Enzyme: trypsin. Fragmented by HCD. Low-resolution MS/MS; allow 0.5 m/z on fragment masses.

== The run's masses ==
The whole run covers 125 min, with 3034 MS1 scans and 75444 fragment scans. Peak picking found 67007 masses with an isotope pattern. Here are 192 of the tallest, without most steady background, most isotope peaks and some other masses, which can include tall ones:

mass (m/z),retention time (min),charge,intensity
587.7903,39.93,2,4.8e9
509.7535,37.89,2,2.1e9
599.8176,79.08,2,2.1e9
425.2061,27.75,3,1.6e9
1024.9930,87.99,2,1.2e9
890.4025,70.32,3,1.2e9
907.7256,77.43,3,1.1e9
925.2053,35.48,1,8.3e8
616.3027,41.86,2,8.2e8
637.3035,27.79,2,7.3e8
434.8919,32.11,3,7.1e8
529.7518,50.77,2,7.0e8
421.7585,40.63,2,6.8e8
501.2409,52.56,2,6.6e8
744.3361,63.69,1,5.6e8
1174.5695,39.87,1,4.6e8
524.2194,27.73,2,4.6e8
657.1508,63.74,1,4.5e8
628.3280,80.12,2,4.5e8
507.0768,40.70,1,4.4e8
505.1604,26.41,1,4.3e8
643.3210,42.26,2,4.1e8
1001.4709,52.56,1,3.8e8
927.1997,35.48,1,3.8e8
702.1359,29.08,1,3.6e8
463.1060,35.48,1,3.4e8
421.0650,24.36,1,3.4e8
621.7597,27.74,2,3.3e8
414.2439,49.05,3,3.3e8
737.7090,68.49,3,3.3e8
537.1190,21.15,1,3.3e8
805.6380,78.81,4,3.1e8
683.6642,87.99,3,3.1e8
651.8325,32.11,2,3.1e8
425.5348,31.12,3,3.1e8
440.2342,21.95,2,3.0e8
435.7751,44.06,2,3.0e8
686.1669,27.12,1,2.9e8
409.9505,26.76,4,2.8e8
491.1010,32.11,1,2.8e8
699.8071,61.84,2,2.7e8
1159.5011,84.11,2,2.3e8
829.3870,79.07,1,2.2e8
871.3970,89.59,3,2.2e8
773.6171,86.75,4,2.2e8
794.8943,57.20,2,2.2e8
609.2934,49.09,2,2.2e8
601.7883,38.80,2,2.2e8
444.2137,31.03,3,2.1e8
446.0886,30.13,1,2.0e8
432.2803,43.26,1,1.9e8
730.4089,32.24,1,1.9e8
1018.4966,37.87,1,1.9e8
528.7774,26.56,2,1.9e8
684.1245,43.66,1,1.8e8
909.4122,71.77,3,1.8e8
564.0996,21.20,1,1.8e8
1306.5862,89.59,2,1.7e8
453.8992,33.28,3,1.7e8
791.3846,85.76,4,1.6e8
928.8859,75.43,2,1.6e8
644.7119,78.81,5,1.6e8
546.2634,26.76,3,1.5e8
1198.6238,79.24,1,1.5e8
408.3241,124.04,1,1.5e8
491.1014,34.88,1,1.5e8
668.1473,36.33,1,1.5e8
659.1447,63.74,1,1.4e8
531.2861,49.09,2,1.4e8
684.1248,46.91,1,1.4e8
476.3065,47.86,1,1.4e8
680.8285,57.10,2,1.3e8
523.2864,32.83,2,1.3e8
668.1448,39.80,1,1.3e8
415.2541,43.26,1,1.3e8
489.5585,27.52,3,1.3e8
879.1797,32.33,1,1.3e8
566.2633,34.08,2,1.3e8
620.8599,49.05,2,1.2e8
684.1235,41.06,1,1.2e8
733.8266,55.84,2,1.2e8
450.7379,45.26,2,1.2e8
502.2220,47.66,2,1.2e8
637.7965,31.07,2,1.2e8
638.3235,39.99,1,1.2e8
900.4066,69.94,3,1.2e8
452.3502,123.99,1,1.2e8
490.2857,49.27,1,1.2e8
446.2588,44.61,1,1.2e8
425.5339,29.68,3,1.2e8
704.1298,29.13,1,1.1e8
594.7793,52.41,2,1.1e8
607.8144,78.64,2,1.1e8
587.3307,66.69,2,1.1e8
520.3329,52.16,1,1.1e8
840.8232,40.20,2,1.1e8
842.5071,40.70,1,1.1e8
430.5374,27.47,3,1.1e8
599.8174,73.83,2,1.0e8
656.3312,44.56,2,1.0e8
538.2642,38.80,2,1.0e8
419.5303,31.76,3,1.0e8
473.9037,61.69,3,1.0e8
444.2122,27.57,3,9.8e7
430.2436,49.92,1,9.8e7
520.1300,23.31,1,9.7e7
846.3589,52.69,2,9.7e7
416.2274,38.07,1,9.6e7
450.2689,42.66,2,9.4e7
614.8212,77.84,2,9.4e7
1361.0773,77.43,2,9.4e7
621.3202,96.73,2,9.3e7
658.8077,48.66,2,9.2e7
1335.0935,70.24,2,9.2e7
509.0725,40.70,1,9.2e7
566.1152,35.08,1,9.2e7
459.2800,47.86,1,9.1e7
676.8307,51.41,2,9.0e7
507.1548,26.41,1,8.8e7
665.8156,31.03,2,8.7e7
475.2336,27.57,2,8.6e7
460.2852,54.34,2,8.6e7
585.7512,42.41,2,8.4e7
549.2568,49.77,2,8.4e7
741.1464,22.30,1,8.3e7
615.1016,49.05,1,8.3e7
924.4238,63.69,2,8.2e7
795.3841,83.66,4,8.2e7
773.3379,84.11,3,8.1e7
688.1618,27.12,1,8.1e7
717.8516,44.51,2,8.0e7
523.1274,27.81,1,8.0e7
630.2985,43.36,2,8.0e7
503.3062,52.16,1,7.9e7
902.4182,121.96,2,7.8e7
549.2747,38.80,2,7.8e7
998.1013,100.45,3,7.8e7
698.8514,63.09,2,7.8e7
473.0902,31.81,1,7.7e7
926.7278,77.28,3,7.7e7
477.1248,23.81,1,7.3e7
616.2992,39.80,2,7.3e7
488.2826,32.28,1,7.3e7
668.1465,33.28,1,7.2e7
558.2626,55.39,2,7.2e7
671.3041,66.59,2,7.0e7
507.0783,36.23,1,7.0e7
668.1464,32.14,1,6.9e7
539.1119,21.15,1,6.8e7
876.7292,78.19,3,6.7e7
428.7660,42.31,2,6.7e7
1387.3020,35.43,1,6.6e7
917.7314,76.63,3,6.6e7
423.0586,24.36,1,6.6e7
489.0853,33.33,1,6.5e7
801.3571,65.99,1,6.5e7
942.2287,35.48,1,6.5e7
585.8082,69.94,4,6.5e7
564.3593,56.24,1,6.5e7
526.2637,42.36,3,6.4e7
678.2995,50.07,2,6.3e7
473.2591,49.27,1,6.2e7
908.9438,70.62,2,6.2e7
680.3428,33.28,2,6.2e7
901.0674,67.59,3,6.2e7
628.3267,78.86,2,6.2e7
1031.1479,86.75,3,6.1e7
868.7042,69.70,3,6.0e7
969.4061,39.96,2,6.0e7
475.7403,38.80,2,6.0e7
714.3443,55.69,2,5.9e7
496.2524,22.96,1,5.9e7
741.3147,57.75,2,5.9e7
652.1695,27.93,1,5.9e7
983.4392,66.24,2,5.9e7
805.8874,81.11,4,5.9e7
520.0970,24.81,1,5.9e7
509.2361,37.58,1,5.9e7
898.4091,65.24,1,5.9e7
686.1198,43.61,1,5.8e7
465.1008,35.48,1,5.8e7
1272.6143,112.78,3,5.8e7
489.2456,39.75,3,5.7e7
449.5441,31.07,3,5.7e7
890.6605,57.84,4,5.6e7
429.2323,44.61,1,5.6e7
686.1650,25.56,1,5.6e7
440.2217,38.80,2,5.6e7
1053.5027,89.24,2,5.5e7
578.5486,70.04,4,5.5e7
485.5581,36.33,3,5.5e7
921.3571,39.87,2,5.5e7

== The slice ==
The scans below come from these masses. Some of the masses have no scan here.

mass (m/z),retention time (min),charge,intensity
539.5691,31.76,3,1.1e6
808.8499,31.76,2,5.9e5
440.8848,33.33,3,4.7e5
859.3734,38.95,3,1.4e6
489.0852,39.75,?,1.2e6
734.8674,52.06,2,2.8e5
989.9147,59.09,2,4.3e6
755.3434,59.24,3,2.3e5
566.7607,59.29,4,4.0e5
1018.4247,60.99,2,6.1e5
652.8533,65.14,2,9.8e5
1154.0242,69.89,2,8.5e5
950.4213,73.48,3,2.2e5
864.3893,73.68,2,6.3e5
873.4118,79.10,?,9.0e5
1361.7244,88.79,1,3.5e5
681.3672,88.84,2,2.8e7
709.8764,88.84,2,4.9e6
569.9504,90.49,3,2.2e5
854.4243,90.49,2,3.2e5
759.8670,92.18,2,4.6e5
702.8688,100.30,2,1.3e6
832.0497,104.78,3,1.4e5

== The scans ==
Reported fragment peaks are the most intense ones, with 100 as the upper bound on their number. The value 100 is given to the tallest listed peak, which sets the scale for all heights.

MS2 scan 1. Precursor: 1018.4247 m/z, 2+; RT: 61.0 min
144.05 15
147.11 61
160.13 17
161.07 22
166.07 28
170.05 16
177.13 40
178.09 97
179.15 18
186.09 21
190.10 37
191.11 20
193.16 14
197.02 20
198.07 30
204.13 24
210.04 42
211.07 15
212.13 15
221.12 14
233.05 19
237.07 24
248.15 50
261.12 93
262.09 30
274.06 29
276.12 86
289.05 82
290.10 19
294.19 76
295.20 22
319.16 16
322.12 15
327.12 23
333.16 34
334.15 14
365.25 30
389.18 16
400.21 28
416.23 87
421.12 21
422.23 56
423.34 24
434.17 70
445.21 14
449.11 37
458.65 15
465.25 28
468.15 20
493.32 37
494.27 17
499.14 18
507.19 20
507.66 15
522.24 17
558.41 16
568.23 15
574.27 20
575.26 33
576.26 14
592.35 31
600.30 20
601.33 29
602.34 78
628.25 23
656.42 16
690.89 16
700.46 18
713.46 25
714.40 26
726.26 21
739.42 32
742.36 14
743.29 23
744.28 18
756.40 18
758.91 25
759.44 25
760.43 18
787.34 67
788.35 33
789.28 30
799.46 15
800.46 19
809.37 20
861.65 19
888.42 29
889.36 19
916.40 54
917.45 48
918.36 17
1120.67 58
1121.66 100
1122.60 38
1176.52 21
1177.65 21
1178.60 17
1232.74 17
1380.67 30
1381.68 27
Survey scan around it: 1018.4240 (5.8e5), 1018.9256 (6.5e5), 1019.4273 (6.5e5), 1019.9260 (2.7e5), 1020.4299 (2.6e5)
Fragment ions: y1 (147.11); y2 (294.19); y3 (365.25); y4 (422.23); y5 (493.32); y6 (656.42); y7 (713.46); y10 (1120.67); b2 (289.05); b3 (449.11); b6 (787.34); b7 (916.40); b9 (1176.52); y2-H2O (276.12); a1 (190.10); a2 (261.12); a3 (421.12); b6 M+1 (788.35)
Peptide call: [+57.0215]-C[+57.0215]AC[+57.0215]SNHEPYFGYAGAFK
Posterior probability: 0.50

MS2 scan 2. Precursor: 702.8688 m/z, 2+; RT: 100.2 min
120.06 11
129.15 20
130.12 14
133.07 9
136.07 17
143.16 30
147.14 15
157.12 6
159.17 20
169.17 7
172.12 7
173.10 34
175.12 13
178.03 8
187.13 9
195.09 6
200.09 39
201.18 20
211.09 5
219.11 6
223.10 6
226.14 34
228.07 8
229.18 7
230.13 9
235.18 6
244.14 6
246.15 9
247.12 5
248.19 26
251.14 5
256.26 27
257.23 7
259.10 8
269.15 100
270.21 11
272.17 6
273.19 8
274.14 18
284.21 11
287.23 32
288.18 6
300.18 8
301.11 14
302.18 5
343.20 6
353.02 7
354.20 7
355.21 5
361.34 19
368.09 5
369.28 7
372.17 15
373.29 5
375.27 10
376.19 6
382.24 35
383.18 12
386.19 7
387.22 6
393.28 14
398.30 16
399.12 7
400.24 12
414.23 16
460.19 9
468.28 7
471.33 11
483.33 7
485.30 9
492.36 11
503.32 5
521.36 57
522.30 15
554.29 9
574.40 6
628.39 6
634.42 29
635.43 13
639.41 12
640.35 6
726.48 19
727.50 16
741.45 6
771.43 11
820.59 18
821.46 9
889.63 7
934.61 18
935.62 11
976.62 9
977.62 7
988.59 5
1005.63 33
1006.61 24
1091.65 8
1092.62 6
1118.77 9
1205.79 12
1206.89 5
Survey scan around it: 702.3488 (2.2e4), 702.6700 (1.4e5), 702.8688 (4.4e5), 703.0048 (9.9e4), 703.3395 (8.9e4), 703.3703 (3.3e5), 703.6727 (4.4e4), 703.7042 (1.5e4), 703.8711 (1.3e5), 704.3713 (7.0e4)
Fragment ions: y1 (147.14); y2 (248.19); y3 (361.34); y4 (521.36); y5 (634.42); y6 (820.59); y7 (934.61); y8 (1005.63); y9 (1118.77); y10 (1205.79); b2 (200.09); b3 (287.23); b4 (400.24); b5 (471.33); b7 (771.43); y1-H2O (129.15); y8-NH3 (988.59); b3-H2O (269.15); b4-H2O (382.24); a2 (172.12); Imm-W (159.17); b4-H2O M+1 (383.18); y4 M+1 (522.30); y5 M+1 (635.43); y6 M+1 (821.46); y7 M+1 (935.62); y8 M+1 (1006.61); y10 M+1 (1206.89)
Peptide call: [+43.0058]-GVSLANWLC[+57.0215]LTK
Posterior probability: 0.85

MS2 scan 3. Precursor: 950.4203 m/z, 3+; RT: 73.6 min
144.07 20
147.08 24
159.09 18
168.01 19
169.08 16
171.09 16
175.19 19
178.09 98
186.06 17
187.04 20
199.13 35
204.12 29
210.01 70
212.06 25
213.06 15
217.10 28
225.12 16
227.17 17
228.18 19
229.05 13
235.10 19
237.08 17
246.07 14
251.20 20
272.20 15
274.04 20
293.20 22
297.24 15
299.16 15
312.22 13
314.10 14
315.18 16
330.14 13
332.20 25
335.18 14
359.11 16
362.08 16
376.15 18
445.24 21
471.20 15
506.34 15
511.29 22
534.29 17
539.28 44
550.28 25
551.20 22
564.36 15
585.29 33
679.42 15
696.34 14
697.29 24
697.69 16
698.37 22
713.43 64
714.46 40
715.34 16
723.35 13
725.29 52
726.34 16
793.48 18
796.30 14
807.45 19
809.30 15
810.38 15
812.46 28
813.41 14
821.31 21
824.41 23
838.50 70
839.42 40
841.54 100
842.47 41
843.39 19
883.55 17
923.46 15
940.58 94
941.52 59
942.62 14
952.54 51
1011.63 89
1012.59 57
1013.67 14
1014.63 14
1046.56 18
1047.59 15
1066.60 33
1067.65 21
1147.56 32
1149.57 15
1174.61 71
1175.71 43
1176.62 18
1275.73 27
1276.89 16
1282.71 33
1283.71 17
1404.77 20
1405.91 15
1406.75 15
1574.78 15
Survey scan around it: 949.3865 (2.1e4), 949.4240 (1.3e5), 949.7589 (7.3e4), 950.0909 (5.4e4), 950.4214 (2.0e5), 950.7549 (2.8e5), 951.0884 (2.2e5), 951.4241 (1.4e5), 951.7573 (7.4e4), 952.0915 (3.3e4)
Fragment ions: -
Peptide call: unidentified

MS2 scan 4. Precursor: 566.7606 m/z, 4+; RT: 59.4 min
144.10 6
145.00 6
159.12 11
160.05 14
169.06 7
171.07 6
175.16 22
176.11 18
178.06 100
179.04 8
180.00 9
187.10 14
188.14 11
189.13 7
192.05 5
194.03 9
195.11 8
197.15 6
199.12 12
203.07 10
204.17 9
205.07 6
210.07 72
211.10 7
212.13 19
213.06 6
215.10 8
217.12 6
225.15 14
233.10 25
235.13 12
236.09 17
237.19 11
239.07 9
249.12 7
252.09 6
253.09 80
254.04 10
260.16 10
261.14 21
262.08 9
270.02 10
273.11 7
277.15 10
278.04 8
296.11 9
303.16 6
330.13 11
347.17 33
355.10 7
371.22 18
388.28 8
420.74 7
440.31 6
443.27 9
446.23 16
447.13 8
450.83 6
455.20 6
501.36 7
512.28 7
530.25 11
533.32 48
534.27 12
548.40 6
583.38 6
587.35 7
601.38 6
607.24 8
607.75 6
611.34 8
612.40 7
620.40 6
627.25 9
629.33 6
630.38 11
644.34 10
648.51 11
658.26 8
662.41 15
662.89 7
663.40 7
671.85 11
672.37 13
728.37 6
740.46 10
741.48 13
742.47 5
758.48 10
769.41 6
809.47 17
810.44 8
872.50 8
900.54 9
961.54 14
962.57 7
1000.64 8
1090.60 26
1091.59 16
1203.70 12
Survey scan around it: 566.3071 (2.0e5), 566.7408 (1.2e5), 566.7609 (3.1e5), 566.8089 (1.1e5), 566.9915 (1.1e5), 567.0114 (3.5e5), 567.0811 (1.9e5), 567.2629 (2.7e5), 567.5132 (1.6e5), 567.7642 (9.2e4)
Fragment ions: y1 (175.16); y3 (347.17); y4 (446.23); y5 (533.32); y6 (662.41); y7 (809.47); b2 (253.09); b4^2+ (233.10); b8^2+ (450.83); b12^2+ (671.85); b13^2+ (728.37); y2-NH3 (273.11); y3-NH3 (330.13); y6-H2O (644.34); b2-H2O (235.13); a2 (225.15); b11^2+ or b16^3+ (607.24); y16^2+ or b8 (900.54); y5 M+1 (534.27); y7 M+1 (810.44)
Peptide call: DHPDLQGHPTDEIFESVGDR
Posterior probability: 0.99

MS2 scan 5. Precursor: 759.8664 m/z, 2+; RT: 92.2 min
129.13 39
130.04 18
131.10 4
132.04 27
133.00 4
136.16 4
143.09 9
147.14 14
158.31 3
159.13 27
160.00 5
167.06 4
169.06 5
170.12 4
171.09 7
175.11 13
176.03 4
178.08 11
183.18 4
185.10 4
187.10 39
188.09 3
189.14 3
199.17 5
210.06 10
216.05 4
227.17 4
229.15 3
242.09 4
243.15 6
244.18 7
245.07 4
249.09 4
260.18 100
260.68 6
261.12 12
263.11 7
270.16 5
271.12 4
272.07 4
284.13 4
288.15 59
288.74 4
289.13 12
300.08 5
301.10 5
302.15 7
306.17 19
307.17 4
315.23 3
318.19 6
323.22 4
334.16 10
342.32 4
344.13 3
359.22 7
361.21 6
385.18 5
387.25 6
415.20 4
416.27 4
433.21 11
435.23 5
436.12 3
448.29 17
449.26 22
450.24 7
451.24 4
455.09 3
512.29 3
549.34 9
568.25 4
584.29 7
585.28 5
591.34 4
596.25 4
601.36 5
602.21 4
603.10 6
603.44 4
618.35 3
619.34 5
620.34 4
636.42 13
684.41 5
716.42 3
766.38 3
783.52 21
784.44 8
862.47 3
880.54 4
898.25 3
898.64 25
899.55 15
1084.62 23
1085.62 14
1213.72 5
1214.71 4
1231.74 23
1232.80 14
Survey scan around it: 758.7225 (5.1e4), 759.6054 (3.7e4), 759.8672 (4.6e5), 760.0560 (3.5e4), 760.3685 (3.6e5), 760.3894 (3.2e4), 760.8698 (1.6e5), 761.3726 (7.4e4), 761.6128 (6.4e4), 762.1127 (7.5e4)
Fragment ions: y1 (147.14); y3 (361.21); y4 (448.29); y5 (549.34); y6 (636.42); y7 (783.52); y8 (898.64); y9 (1084.62); y10 (1231.74); b2 (288.15); b3 (435.23); y1-H2O (129.13); y6-H2O (618.35); y6-NH3 (619.34); y8-H2O (880.54); y10-H2O (1213.72); b2-H2O (270.16); a2 or y2 (260.18); Imm-W (159.13); y7 M+1 (784.44); y8 M+1 (899.55); y9 M+1 (1085.62); y10 M+1 (1232.80)
Peptide call: TWFWDFSTSTIK
Posterior probability: 0.99

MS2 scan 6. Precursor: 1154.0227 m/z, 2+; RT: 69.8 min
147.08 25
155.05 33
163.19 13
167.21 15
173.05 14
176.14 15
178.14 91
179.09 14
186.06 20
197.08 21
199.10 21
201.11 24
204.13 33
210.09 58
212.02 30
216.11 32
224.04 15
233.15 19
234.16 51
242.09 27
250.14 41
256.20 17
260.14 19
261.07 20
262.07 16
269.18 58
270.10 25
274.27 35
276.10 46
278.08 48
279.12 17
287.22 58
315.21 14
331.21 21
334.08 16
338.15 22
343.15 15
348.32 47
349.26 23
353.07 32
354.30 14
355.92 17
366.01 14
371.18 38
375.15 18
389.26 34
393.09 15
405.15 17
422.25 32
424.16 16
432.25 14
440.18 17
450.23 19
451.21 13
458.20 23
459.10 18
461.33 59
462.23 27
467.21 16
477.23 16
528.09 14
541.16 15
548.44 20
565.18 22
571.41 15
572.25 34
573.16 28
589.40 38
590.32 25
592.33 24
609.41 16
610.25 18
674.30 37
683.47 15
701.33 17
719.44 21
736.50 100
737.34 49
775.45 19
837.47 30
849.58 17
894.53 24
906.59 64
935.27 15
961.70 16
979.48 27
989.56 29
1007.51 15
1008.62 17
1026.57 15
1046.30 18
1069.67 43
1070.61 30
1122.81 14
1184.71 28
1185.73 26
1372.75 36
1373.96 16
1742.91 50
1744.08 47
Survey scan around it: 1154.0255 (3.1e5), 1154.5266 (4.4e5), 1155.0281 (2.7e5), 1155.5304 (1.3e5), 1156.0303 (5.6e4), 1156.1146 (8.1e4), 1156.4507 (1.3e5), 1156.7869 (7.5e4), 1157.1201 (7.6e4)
Fragment ions: y1 (147.08); y2 (234.16); y3 (348.32); y4 (461.33); y5 (589.40); y6 (736.50); y7 (849.58); y8 (906.59); y9 (1069.67); y10 (1184.71); y12 (1372.75); y16 (1742.91); b2 (173.05); b3 (287.22); b4 (450.23); b5 (565.18); y3-NH3 (331.21); y5-H2O (571.41); b3-H2O (269.18); b4-H2O (432.25); b7-H2O (701.33); a4 (422.25); b7 or y6-NH3 (719.44); y6 M+1 (737.34); y9 M+1 (1070.61); y10 M+1 (1185.73); y16 M+1 (1744.08)
Peptide call: ATNYN[+0.9840]PGSESTDYGIFQINSK
Posterior probability: 0.95

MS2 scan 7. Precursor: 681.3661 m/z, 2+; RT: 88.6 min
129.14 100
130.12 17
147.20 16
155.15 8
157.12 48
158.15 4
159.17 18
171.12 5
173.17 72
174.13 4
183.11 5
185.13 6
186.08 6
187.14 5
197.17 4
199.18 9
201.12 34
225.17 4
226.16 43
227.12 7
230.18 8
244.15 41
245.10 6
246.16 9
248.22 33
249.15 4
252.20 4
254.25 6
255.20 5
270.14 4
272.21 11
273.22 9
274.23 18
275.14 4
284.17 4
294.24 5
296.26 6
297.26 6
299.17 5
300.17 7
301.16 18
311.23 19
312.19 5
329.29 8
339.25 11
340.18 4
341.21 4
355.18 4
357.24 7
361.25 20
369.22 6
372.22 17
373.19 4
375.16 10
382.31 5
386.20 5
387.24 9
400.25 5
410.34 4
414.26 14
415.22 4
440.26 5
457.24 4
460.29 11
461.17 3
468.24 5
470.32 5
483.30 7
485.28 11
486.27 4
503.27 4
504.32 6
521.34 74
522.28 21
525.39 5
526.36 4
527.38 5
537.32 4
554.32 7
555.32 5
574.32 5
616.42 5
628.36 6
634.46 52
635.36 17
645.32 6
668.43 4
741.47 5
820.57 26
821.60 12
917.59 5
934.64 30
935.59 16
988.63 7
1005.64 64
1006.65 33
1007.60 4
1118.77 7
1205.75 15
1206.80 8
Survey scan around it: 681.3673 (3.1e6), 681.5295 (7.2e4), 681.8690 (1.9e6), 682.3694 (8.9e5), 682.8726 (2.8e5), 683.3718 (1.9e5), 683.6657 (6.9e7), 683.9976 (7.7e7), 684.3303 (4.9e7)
Compared with scan 2, the neutral mass is about 43.01 Da lighter. The peaks in common include that scan's y3, y4, y5, y6, y7, y8, y9 and y10. Moved by the same mass: scan 2's b2 to 157.12, b3 to 244.15, b4 to 357.24.
Fragment ions: y1 (147.20); y2 (248.22); y3 (361.25); y4 (521.34); y5 (634.46); y6 (820.57); y7 (934.64); y8 (1005.64); y9 (1118.77); y10 (1205.75); b2 (157.12); b3 (244.15); b4 (357.24); y4-NH3 (504.32); y5-H2O (616.42); y7-NH3 (917.59); y8-NH3 (988.63); b3-H2O (226.16); b4-H2O (339.25); b5-H2O (410.34); b6-NH3 (525.39); a2 (129.14); a4 (329.29); a5 (400.25); Imm-W (159.17); y4 M+1 (522.28); y5 M+1 (635.36); y6 M+1 (821.60); y7 M+1 (935.59); y8 M+1 (1006.65); y10 M+1 (1206.80)
Peptide call: GVSLANWLC[+57.0215]LTK
Posterior probability: 0.99

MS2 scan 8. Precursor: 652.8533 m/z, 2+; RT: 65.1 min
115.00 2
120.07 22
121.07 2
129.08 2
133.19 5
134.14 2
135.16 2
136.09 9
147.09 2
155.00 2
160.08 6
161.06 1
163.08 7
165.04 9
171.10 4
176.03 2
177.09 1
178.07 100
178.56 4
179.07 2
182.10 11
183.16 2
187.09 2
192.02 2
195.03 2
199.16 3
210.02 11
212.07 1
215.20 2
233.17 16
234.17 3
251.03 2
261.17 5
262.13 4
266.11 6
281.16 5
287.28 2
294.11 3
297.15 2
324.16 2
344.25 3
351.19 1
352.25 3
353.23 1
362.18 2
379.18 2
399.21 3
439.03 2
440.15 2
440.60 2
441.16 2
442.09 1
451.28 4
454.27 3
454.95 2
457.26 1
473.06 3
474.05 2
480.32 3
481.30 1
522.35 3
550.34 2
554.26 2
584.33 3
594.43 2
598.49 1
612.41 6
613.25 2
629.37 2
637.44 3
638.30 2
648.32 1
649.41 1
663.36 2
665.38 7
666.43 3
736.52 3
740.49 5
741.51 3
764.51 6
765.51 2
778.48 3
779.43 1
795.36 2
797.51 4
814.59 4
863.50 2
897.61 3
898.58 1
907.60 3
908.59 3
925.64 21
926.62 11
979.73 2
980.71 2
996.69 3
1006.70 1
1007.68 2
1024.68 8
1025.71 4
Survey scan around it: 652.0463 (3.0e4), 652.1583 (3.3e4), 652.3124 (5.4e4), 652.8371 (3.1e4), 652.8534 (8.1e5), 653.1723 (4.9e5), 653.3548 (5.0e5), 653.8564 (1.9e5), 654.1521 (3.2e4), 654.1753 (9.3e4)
Fragment ions: y1 (182.10); y2 (281.16); b2 (261.17); b5 (612.41); b6 (740.49); b7 (797.51); b8 (925.64); b9 (1024.68); y1-NH3 (165.04); b3-H2O (344.25); b8-H2O (907.60); a2 (233.17); Imm-Y (136.09); b5 M+1 (613.25); b6 M+1 (741.51); b8 M+1 (926.62); b9 M+1 (1025.71)
Peptide call: FLTIHQGQVVY
Posterior probability: 0.99

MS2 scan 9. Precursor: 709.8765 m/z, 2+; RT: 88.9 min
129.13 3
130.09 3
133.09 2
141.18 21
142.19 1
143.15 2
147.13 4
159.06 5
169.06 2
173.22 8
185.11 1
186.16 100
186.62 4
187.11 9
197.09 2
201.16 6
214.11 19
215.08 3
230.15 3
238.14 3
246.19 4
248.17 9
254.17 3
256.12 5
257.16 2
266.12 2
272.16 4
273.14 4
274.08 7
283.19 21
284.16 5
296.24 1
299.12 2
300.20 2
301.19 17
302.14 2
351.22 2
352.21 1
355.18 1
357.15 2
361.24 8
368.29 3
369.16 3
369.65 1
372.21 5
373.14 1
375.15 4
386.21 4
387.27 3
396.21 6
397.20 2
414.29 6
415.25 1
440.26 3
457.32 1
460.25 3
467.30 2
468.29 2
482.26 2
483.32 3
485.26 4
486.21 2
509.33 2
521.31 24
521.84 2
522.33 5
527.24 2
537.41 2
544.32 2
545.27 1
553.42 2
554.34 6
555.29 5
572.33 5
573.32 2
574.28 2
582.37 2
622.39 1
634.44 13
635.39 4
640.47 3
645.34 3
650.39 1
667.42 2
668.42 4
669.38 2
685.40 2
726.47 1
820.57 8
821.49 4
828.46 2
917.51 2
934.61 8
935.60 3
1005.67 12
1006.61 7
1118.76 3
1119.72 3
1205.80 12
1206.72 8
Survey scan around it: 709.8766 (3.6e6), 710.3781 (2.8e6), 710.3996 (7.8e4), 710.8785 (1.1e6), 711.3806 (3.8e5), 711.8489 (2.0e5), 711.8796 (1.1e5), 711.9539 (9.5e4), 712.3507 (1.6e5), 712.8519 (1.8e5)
Against scan 7, this peptide measures about 57.02 Da heavier. Recurring here: that scan's y3, y4, y5, y6, y7, y8, y9 and y10. Shifted by that mass: that scan's b2 to 214.11, b3 to 301.19, b4 to 414.29.
Fragment ions: y1 (147.13); y2 (248.17); y3 (361.24); y4 (521.31); y5 (634.44); y6 (820.57); y7 (934.61); y8 (1005.67); y9 (1118.76); y10 (1205.80); b2 (214.11); b3 (301.19); b4 (414.29); b5 (485.26); y1-H2O (129.13); y2-H2O (230.15); b3-H2O (283.19); b4-H2O (396.21); a2 (186.16); a3 (273.14); a4 (386.21); Imm-W (159.06); b4 M+1 (415.25); b5 M+1 (486.21); y5 M+1 (635.39); y6 M+1 (821.49); y7 M+1 (935.60); y8 M+1 (1006.61); y10 M+1 (1206.72)
Peptide call: [+57.0215]-GVSLANWLC[+57.0215]LTK
Posterior probability: 0.60

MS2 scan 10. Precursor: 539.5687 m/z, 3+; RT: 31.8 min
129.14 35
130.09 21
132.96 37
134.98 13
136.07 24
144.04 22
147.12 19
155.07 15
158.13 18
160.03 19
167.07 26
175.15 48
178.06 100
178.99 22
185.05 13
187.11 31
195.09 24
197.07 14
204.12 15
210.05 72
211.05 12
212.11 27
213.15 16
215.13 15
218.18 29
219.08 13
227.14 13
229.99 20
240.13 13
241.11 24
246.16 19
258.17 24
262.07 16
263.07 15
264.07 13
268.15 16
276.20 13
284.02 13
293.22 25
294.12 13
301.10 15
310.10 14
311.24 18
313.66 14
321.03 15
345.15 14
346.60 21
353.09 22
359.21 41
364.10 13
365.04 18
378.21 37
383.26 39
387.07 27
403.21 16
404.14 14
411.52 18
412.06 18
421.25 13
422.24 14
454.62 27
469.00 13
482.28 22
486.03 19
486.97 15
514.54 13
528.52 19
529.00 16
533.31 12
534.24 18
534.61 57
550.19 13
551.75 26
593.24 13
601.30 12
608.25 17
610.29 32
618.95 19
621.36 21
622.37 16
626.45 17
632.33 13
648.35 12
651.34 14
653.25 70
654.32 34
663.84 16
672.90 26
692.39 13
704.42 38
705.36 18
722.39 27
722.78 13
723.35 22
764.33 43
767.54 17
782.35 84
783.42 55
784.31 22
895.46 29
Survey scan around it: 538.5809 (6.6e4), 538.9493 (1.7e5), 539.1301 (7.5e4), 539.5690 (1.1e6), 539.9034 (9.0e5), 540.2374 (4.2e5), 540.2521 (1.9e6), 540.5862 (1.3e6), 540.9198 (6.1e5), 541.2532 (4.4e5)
Fragment ions: y1 (147.12); y2 (218.18); y3 (378.21); y5 (653.25); y6 (782.35); y7 (895.46); y9^2+ (534.61); b2 (258.17); b3 (421.25); b4 (550.19); b5 (621.36); b6 (722.39); y1-H2O (129.14); b2-H2O (240.13); b2-NH3 (241.11); b3-H2O (403.21); Imm-Y (136.07); y5 M+1 (654.32)
Peptide call: KEYEATLEDC[+57.0215]C[+57.0215]AK
Posterior probability: 0.99

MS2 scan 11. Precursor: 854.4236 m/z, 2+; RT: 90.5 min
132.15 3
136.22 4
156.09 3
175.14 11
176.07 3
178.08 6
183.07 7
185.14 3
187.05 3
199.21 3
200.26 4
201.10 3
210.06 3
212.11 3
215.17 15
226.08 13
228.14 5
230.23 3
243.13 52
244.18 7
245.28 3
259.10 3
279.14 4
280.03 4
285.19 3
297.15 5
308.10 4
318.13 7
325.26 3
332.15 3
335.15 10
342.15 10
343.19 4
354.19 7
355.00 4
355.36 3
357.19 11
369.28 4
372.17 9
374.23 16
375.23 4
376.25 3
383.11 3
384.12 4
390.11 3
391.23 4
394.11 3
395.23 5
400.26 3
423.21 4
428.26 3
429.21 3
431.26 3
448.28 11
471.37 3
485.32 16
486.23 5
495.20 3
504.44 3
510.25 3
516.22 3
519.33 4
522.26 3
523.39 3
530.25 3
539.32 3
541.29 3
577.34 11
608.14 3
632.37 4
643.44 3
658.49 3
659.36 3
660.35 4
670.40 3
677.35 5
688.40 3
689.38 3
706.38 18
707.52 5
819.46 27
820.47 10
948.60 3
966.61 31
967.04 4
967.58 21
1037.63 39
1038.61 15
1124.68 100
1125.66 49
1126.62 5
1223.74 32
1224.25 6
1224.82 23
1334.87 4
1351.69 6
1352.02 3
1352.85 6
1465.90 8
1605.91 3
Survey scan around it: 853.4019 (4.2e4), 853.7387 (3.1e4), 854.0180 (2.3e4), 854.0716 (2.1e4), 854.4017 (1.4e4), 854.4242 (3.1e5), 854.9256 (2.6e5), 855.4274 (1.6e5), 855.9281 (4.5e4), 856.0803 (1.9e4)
Fragment ions: y1 (175.14); y2 (335.15); y3 (448.28); y4 (577.34); y5 (706.38); y6 (819.46); y7 (966.61); y8 (1037.63); y9 (1124.68); y10 (1223.74); y11 (1351.69); y12 (1465.90); b2 (243.13); b3 (357.19); b4 (485.32); y2-NH3 (318.13); y3-NH3 (431.26); y5-H2O (688.40); y5-NH3 (689.38); y7-H2O (948.60); b2-NH3 (226.08); a2 (215.17); a6 (643.44); b4 M+1 (486.23); y5 M+1 (707.52); y6 M+1 (820.47); y8 M+1 (1038.61); y9 M+1 (1125.66)
Peptide call: LENQVSAFLEEIC[+57.0215]R
Posterior probability: 0.99

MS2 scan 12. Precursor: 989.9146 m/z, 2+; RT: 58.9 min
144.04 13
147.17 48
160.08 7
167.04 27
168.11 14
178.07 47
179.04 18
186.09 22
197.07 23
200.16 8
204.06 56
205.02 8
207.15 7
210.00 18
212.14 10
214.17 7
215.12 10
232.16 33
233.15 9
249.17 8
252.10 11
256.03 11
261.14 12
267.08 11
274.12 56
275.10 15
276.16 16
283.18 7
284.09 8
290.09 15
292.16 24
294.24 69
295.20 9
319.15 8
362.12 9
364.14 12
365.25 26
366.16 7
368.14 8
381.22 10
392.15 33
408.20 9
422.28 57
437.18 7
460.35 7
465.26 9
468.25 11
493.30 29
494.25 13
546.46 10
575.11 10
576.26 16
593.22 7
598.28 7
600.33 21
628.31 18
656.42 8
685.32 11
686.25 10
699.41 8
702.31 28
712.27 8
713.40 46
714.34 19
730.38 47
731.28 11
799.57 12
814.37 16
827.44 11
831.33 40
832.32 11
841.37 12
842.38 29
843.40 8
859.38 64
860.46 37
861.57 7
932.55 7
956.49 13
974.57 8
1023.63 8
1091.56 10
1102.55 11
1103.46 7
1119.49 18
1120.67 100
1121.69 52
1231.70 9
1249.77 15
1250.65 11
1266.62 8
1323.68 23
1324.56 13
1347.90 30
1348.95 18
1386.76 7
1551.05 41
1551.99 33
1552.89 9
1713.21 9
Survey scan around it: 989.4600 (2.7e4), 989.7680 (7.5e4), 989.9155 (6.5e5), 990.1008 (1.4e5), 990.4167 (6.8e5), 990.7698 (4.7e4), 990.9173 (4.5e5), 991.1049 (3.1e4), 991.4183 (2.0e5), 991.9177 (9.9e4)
Fragment ions: y1 (147.17); y2 (294.24); y3 (365.25); y4 (422.28); y5 (493.30); y6 (656.42); y7 (713.40); y8 (860.46); y9 (1023.63); y10 (1120.67); y11 (1249.77); y12 (1386.76); b2 (232.16); b3 (392.15); b5 (593.22); b6 (730.38); b7 (859.38); b8 (956.49); b9 (1119.49); b10 (1266.62); b11 (1323.68); y2-H2O (276.16); b2-H2O (214.17); b5-NH3 (576.26); b6-H2O (712.27); b7-H2O (841.37); b7-NH3 (842.38); a2 (204.06); a3 (364.14); a6 (702.31); a7 (831.33); y10-H2O or b9-NH3 (1102.55); y3 M+1 (366.16); y7 M+1 (714.34); b6 M+1 (731.28); y8 M+1 (861.57); y10 M+1 (1121.69); y11 M+1 (1250.65); b11 M+1 (1324.56)
Peptide call: C[+57.0215]AC[+57.0215]SNHEPYFGYAGAFK
Posterior probability: 0.99

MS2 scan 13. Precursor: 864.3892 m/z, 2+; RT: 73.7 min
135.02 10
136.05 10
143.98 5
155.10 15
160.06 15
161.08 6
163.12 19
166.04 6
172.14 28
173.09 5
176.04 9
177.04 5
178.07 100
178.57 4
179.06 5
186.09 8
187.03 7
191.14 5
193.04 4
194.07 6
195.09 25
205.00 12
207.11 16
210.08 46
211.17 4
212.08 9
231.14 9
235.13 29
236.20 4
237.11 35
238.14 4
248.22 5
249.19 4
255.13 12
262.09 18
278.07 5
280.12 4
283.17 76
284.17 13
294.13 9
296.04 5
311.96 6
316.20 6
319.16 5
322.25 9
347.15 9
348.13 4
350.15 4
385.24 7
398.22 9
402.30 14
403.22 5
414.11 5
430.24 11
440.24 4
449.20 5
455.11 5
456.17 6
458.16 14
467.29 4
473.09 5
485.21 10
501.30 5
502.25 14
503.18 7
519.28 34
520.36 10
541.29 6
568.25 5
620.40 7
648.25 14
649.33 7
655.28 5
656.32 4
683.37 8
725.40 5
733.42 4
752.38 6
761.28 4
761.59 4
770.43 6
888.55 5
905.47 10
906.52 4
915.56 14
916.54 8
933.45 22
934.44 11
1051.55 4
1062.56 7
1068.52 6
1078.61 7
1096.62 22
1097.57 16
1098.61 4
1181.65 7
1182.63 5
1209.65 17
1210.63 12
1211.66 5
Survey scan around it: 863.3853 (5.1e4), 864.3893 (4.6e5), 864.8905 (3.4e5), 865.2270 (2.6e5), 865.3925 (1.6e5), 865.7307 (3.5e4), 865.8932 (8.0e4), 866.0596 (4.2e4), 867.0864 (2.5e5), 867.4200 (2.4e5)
Fragment ions: y2 (237.11); y5 (519.28); b2 (205.00); b4 (449.20); b6 (683.37); b7 (770.43); b8 (933.45); b9 (1096.62); b10 (1209.65); y3-H2O (347.15); y5-H2O (501.30); y5-NH3 (502.25); b3-H2O (316.20); b7-H2O (752.38); b9-H2O (1078.61); a6 (655.28); a8 (905.47); a9 (1068.52); Imm-Y (136.05); y5 M+1 (520.36); b8 M+1 (934.44); b9 M+1 (1097.57); b10 M+1 (1210.63)
Peptide call: FGEDPHSYYLPGQFA
Posterior probability: 0.99

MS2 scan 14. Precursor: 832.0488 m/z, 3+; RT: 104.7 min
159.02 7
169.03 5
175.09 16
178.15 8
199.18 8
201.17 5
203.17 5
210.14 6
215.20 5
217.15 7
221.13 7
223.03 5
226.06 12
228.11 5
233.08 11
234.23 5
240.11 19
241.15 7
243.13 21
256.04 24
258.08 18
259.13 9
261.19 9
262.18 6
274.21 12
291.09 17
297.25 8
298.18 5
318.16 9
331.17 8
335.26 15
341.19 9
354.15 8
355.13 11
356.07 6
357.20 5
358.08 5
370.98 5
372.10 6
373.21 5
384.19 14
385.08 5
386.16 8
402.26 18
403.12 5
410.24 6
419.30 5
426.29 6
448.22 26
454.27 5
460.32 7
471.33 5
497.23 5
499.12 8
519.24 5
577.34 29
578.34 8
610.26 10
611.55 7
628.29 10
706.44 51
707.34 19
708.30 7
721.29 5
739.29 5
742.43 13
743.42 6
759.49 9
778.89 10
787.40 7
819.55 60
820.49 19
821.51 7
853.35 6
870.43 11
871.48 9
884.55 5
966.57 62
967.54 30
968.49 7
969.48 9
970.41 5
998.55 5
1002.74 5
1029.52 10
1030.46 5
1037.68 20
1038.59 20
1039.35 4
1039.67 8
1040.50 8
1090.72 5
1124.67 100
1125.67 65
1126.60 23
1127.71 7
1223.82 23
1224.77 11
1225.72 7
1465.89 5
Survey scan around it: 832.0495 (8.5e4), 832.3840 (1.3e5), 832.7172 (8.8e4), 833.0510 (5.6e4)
Relative to scan 11, the neutral mass is about 786.29 Da heavier. The peaks in common include scan 11's y4, y5, y6, y7, y8, y9, y10 and y12. Moved by the same mass: that scan's b2 to 1029.52 (b10 here).
Fragment ions: y1 (175.09); y2 (335.26); y3 (448.22); y4 (577.34); y5 (706.44); y6 (819.55); y7 (966.57); y8 (1037.68); y9 (1124.67); y10 (1223.82); y12 (1465.89); y17^2+ (998.55); b3 (274.21); b4 (402.26); b8 (787.40); b10 (1029.52); y2-NH3 (318.16); b4-H2O (384.19); b7-NH3 (610.26); a5 (471.33); b4 M+1 (403.12); y4 M+1 (578.34); y5 M+1 (707.34); y6 M+1 (820.49); y7 M+1 (967.54); b10 M+1 (1030.46); y9 M+1 (1125.67); y10 M+1 (1224.77)
Peptide call: GSEQPAGC[+57.0215]LENQVSAFLEEIC[+57.0215]R
Posterior probability: 0.99

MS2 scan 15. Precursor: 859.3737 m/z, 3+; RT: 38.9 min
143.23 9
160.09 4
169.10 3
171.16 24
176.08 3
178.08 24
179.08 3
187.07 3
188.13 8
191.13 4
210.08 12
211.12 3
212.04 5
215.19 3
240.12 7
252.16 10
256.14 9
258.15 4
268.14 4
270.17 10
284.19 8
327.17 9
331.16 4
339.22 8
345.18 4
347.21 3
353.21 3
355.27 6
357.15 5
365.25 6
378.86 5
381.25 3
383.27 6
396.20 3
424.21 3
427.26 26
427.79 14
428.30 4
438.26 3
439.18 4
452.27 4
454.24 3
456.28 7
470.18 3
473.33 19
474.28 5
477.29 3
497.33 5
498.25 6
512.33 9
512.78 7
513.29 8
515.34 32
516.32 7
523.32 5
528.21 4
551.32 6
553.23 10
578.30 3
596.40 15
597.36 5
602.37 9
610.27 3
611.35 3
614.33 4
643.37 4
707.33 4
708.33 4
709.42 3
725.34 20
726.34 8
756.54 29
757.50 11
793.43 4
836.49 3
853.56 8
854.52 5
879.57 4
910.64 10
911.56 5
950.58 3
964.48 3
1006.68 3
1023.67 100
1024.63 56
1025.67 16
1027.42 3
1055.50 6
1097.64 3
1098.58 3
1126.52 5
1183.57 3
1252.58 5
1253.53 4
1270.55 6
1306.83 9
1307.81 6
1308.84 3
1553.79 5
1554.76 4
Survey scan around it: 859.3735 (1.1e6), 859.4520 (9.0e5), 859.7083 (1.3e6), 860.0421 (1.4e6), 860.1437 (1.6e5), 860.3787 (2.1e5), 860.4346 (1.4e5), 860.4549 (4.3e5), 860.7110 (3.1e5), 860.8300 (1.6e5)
Fragment ions: -
Peptide call: unidentified

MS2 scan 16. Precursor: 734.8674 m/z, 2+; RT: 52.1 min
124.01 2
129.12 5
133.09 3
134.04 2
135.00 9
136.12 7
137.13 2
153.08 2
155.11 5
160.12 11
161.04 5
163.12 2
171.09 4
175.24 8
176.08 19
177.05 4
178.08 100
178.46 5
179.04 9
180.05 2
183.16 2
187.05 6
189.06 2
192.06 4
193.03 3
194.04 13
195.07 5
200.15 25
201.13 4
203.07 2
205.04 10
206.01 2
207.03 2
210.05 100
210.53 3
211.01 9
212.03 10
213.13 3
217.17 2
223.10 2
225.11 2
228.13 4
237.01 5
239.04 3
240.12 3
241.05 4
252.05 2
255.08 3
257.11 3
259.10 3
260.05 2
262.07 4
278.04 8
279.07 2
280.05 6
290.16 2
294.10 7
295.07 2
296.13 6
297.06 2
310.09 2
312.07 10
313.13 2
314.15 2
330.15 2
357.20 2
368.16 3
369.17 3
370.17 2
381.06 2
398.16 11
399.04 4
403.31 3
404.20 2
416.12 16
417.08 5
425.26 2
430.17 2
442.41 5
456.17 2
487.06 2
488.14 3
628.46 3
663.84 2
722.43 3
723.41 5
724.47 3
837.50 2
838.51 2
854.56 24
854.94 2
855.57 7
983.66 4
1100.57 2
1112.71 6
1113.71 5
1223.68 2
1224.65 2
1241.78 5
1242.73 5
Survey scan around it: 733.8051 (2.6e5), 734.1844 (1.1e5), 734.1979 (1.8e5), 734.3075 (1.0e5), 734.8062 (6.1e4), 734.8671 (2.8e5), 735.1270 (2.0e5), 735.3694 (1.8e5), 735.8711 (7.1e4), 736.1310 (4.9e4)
Fragment ions: y1 (175.24); y4 (442.41); y6 (628.46); y8 (854.56); y9 (983.66); y10 (1112.71); y11 (1241.78); b3 (228.13); b4 (357.20); y11-H2O (1223.68); b3-H2O (210.05); a3 (200.15); y10 M+1 (1113.71); y11 M+1 (1242.73)
Peptide call: GGLEEEPESVGPLR
Posterior probability: 0.99

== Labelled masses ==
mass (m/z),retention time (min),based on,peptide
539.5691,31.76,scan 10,KEYEATLEDC[+57.0215]C[+57.0215]AK
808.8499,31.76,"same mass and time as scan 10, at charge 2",KEYEATLEDC[+57.0215]C[+57.0215]AK
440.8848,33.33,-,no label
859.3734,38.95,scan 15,no label
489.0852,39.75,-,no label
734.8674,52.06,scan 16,GGLEEEPESVGPLR
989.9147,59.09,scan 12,C[+57.0215]AC[+57.0215]SNHEPYFGYAGAFK
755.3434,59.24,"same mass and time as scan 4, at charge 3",DHPDLQGHPTDEIFESVGDR
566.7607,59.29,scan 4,DHPDLQGHPTDEIFESVGDR
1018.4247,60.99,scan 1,[+57.0215]-C[+57.0215]AC[+57.0215]SNHEPYFGYAGAFK (uncertain)
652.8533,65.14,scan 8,FLTIHQGQVVY
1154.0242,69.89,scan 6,ATNYN[+0.9840]PGSESTDYGIFQINSK
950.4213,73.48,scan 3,no label
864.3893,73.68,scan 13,FGEDPHSYYLPGQFA
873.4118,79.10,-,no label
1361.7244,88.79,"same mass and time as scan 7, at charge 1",GVSLANWLC[+57.0215]LTK
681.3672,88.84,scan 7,GVSLANWLC[+57.0215]LTK
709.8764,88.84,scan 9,[+57.0215]-GVSLANWLC[+57.0215]LTK (uncertain)
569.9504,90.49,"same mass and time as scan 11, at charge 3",LENQVSAFLEEIC[+57.0215]R
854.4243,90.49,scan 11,LENQVSAFLEEIC[+57.0215]R
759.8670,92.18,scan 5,TWFWDFSTSTIK
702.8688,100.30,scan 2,[+43.0058]-GVSLANWLC[+57.0215]LTK
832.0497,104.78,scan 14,GSEQPAGC[+57.0215]LENQVSAFLEEIC[+57.0215]R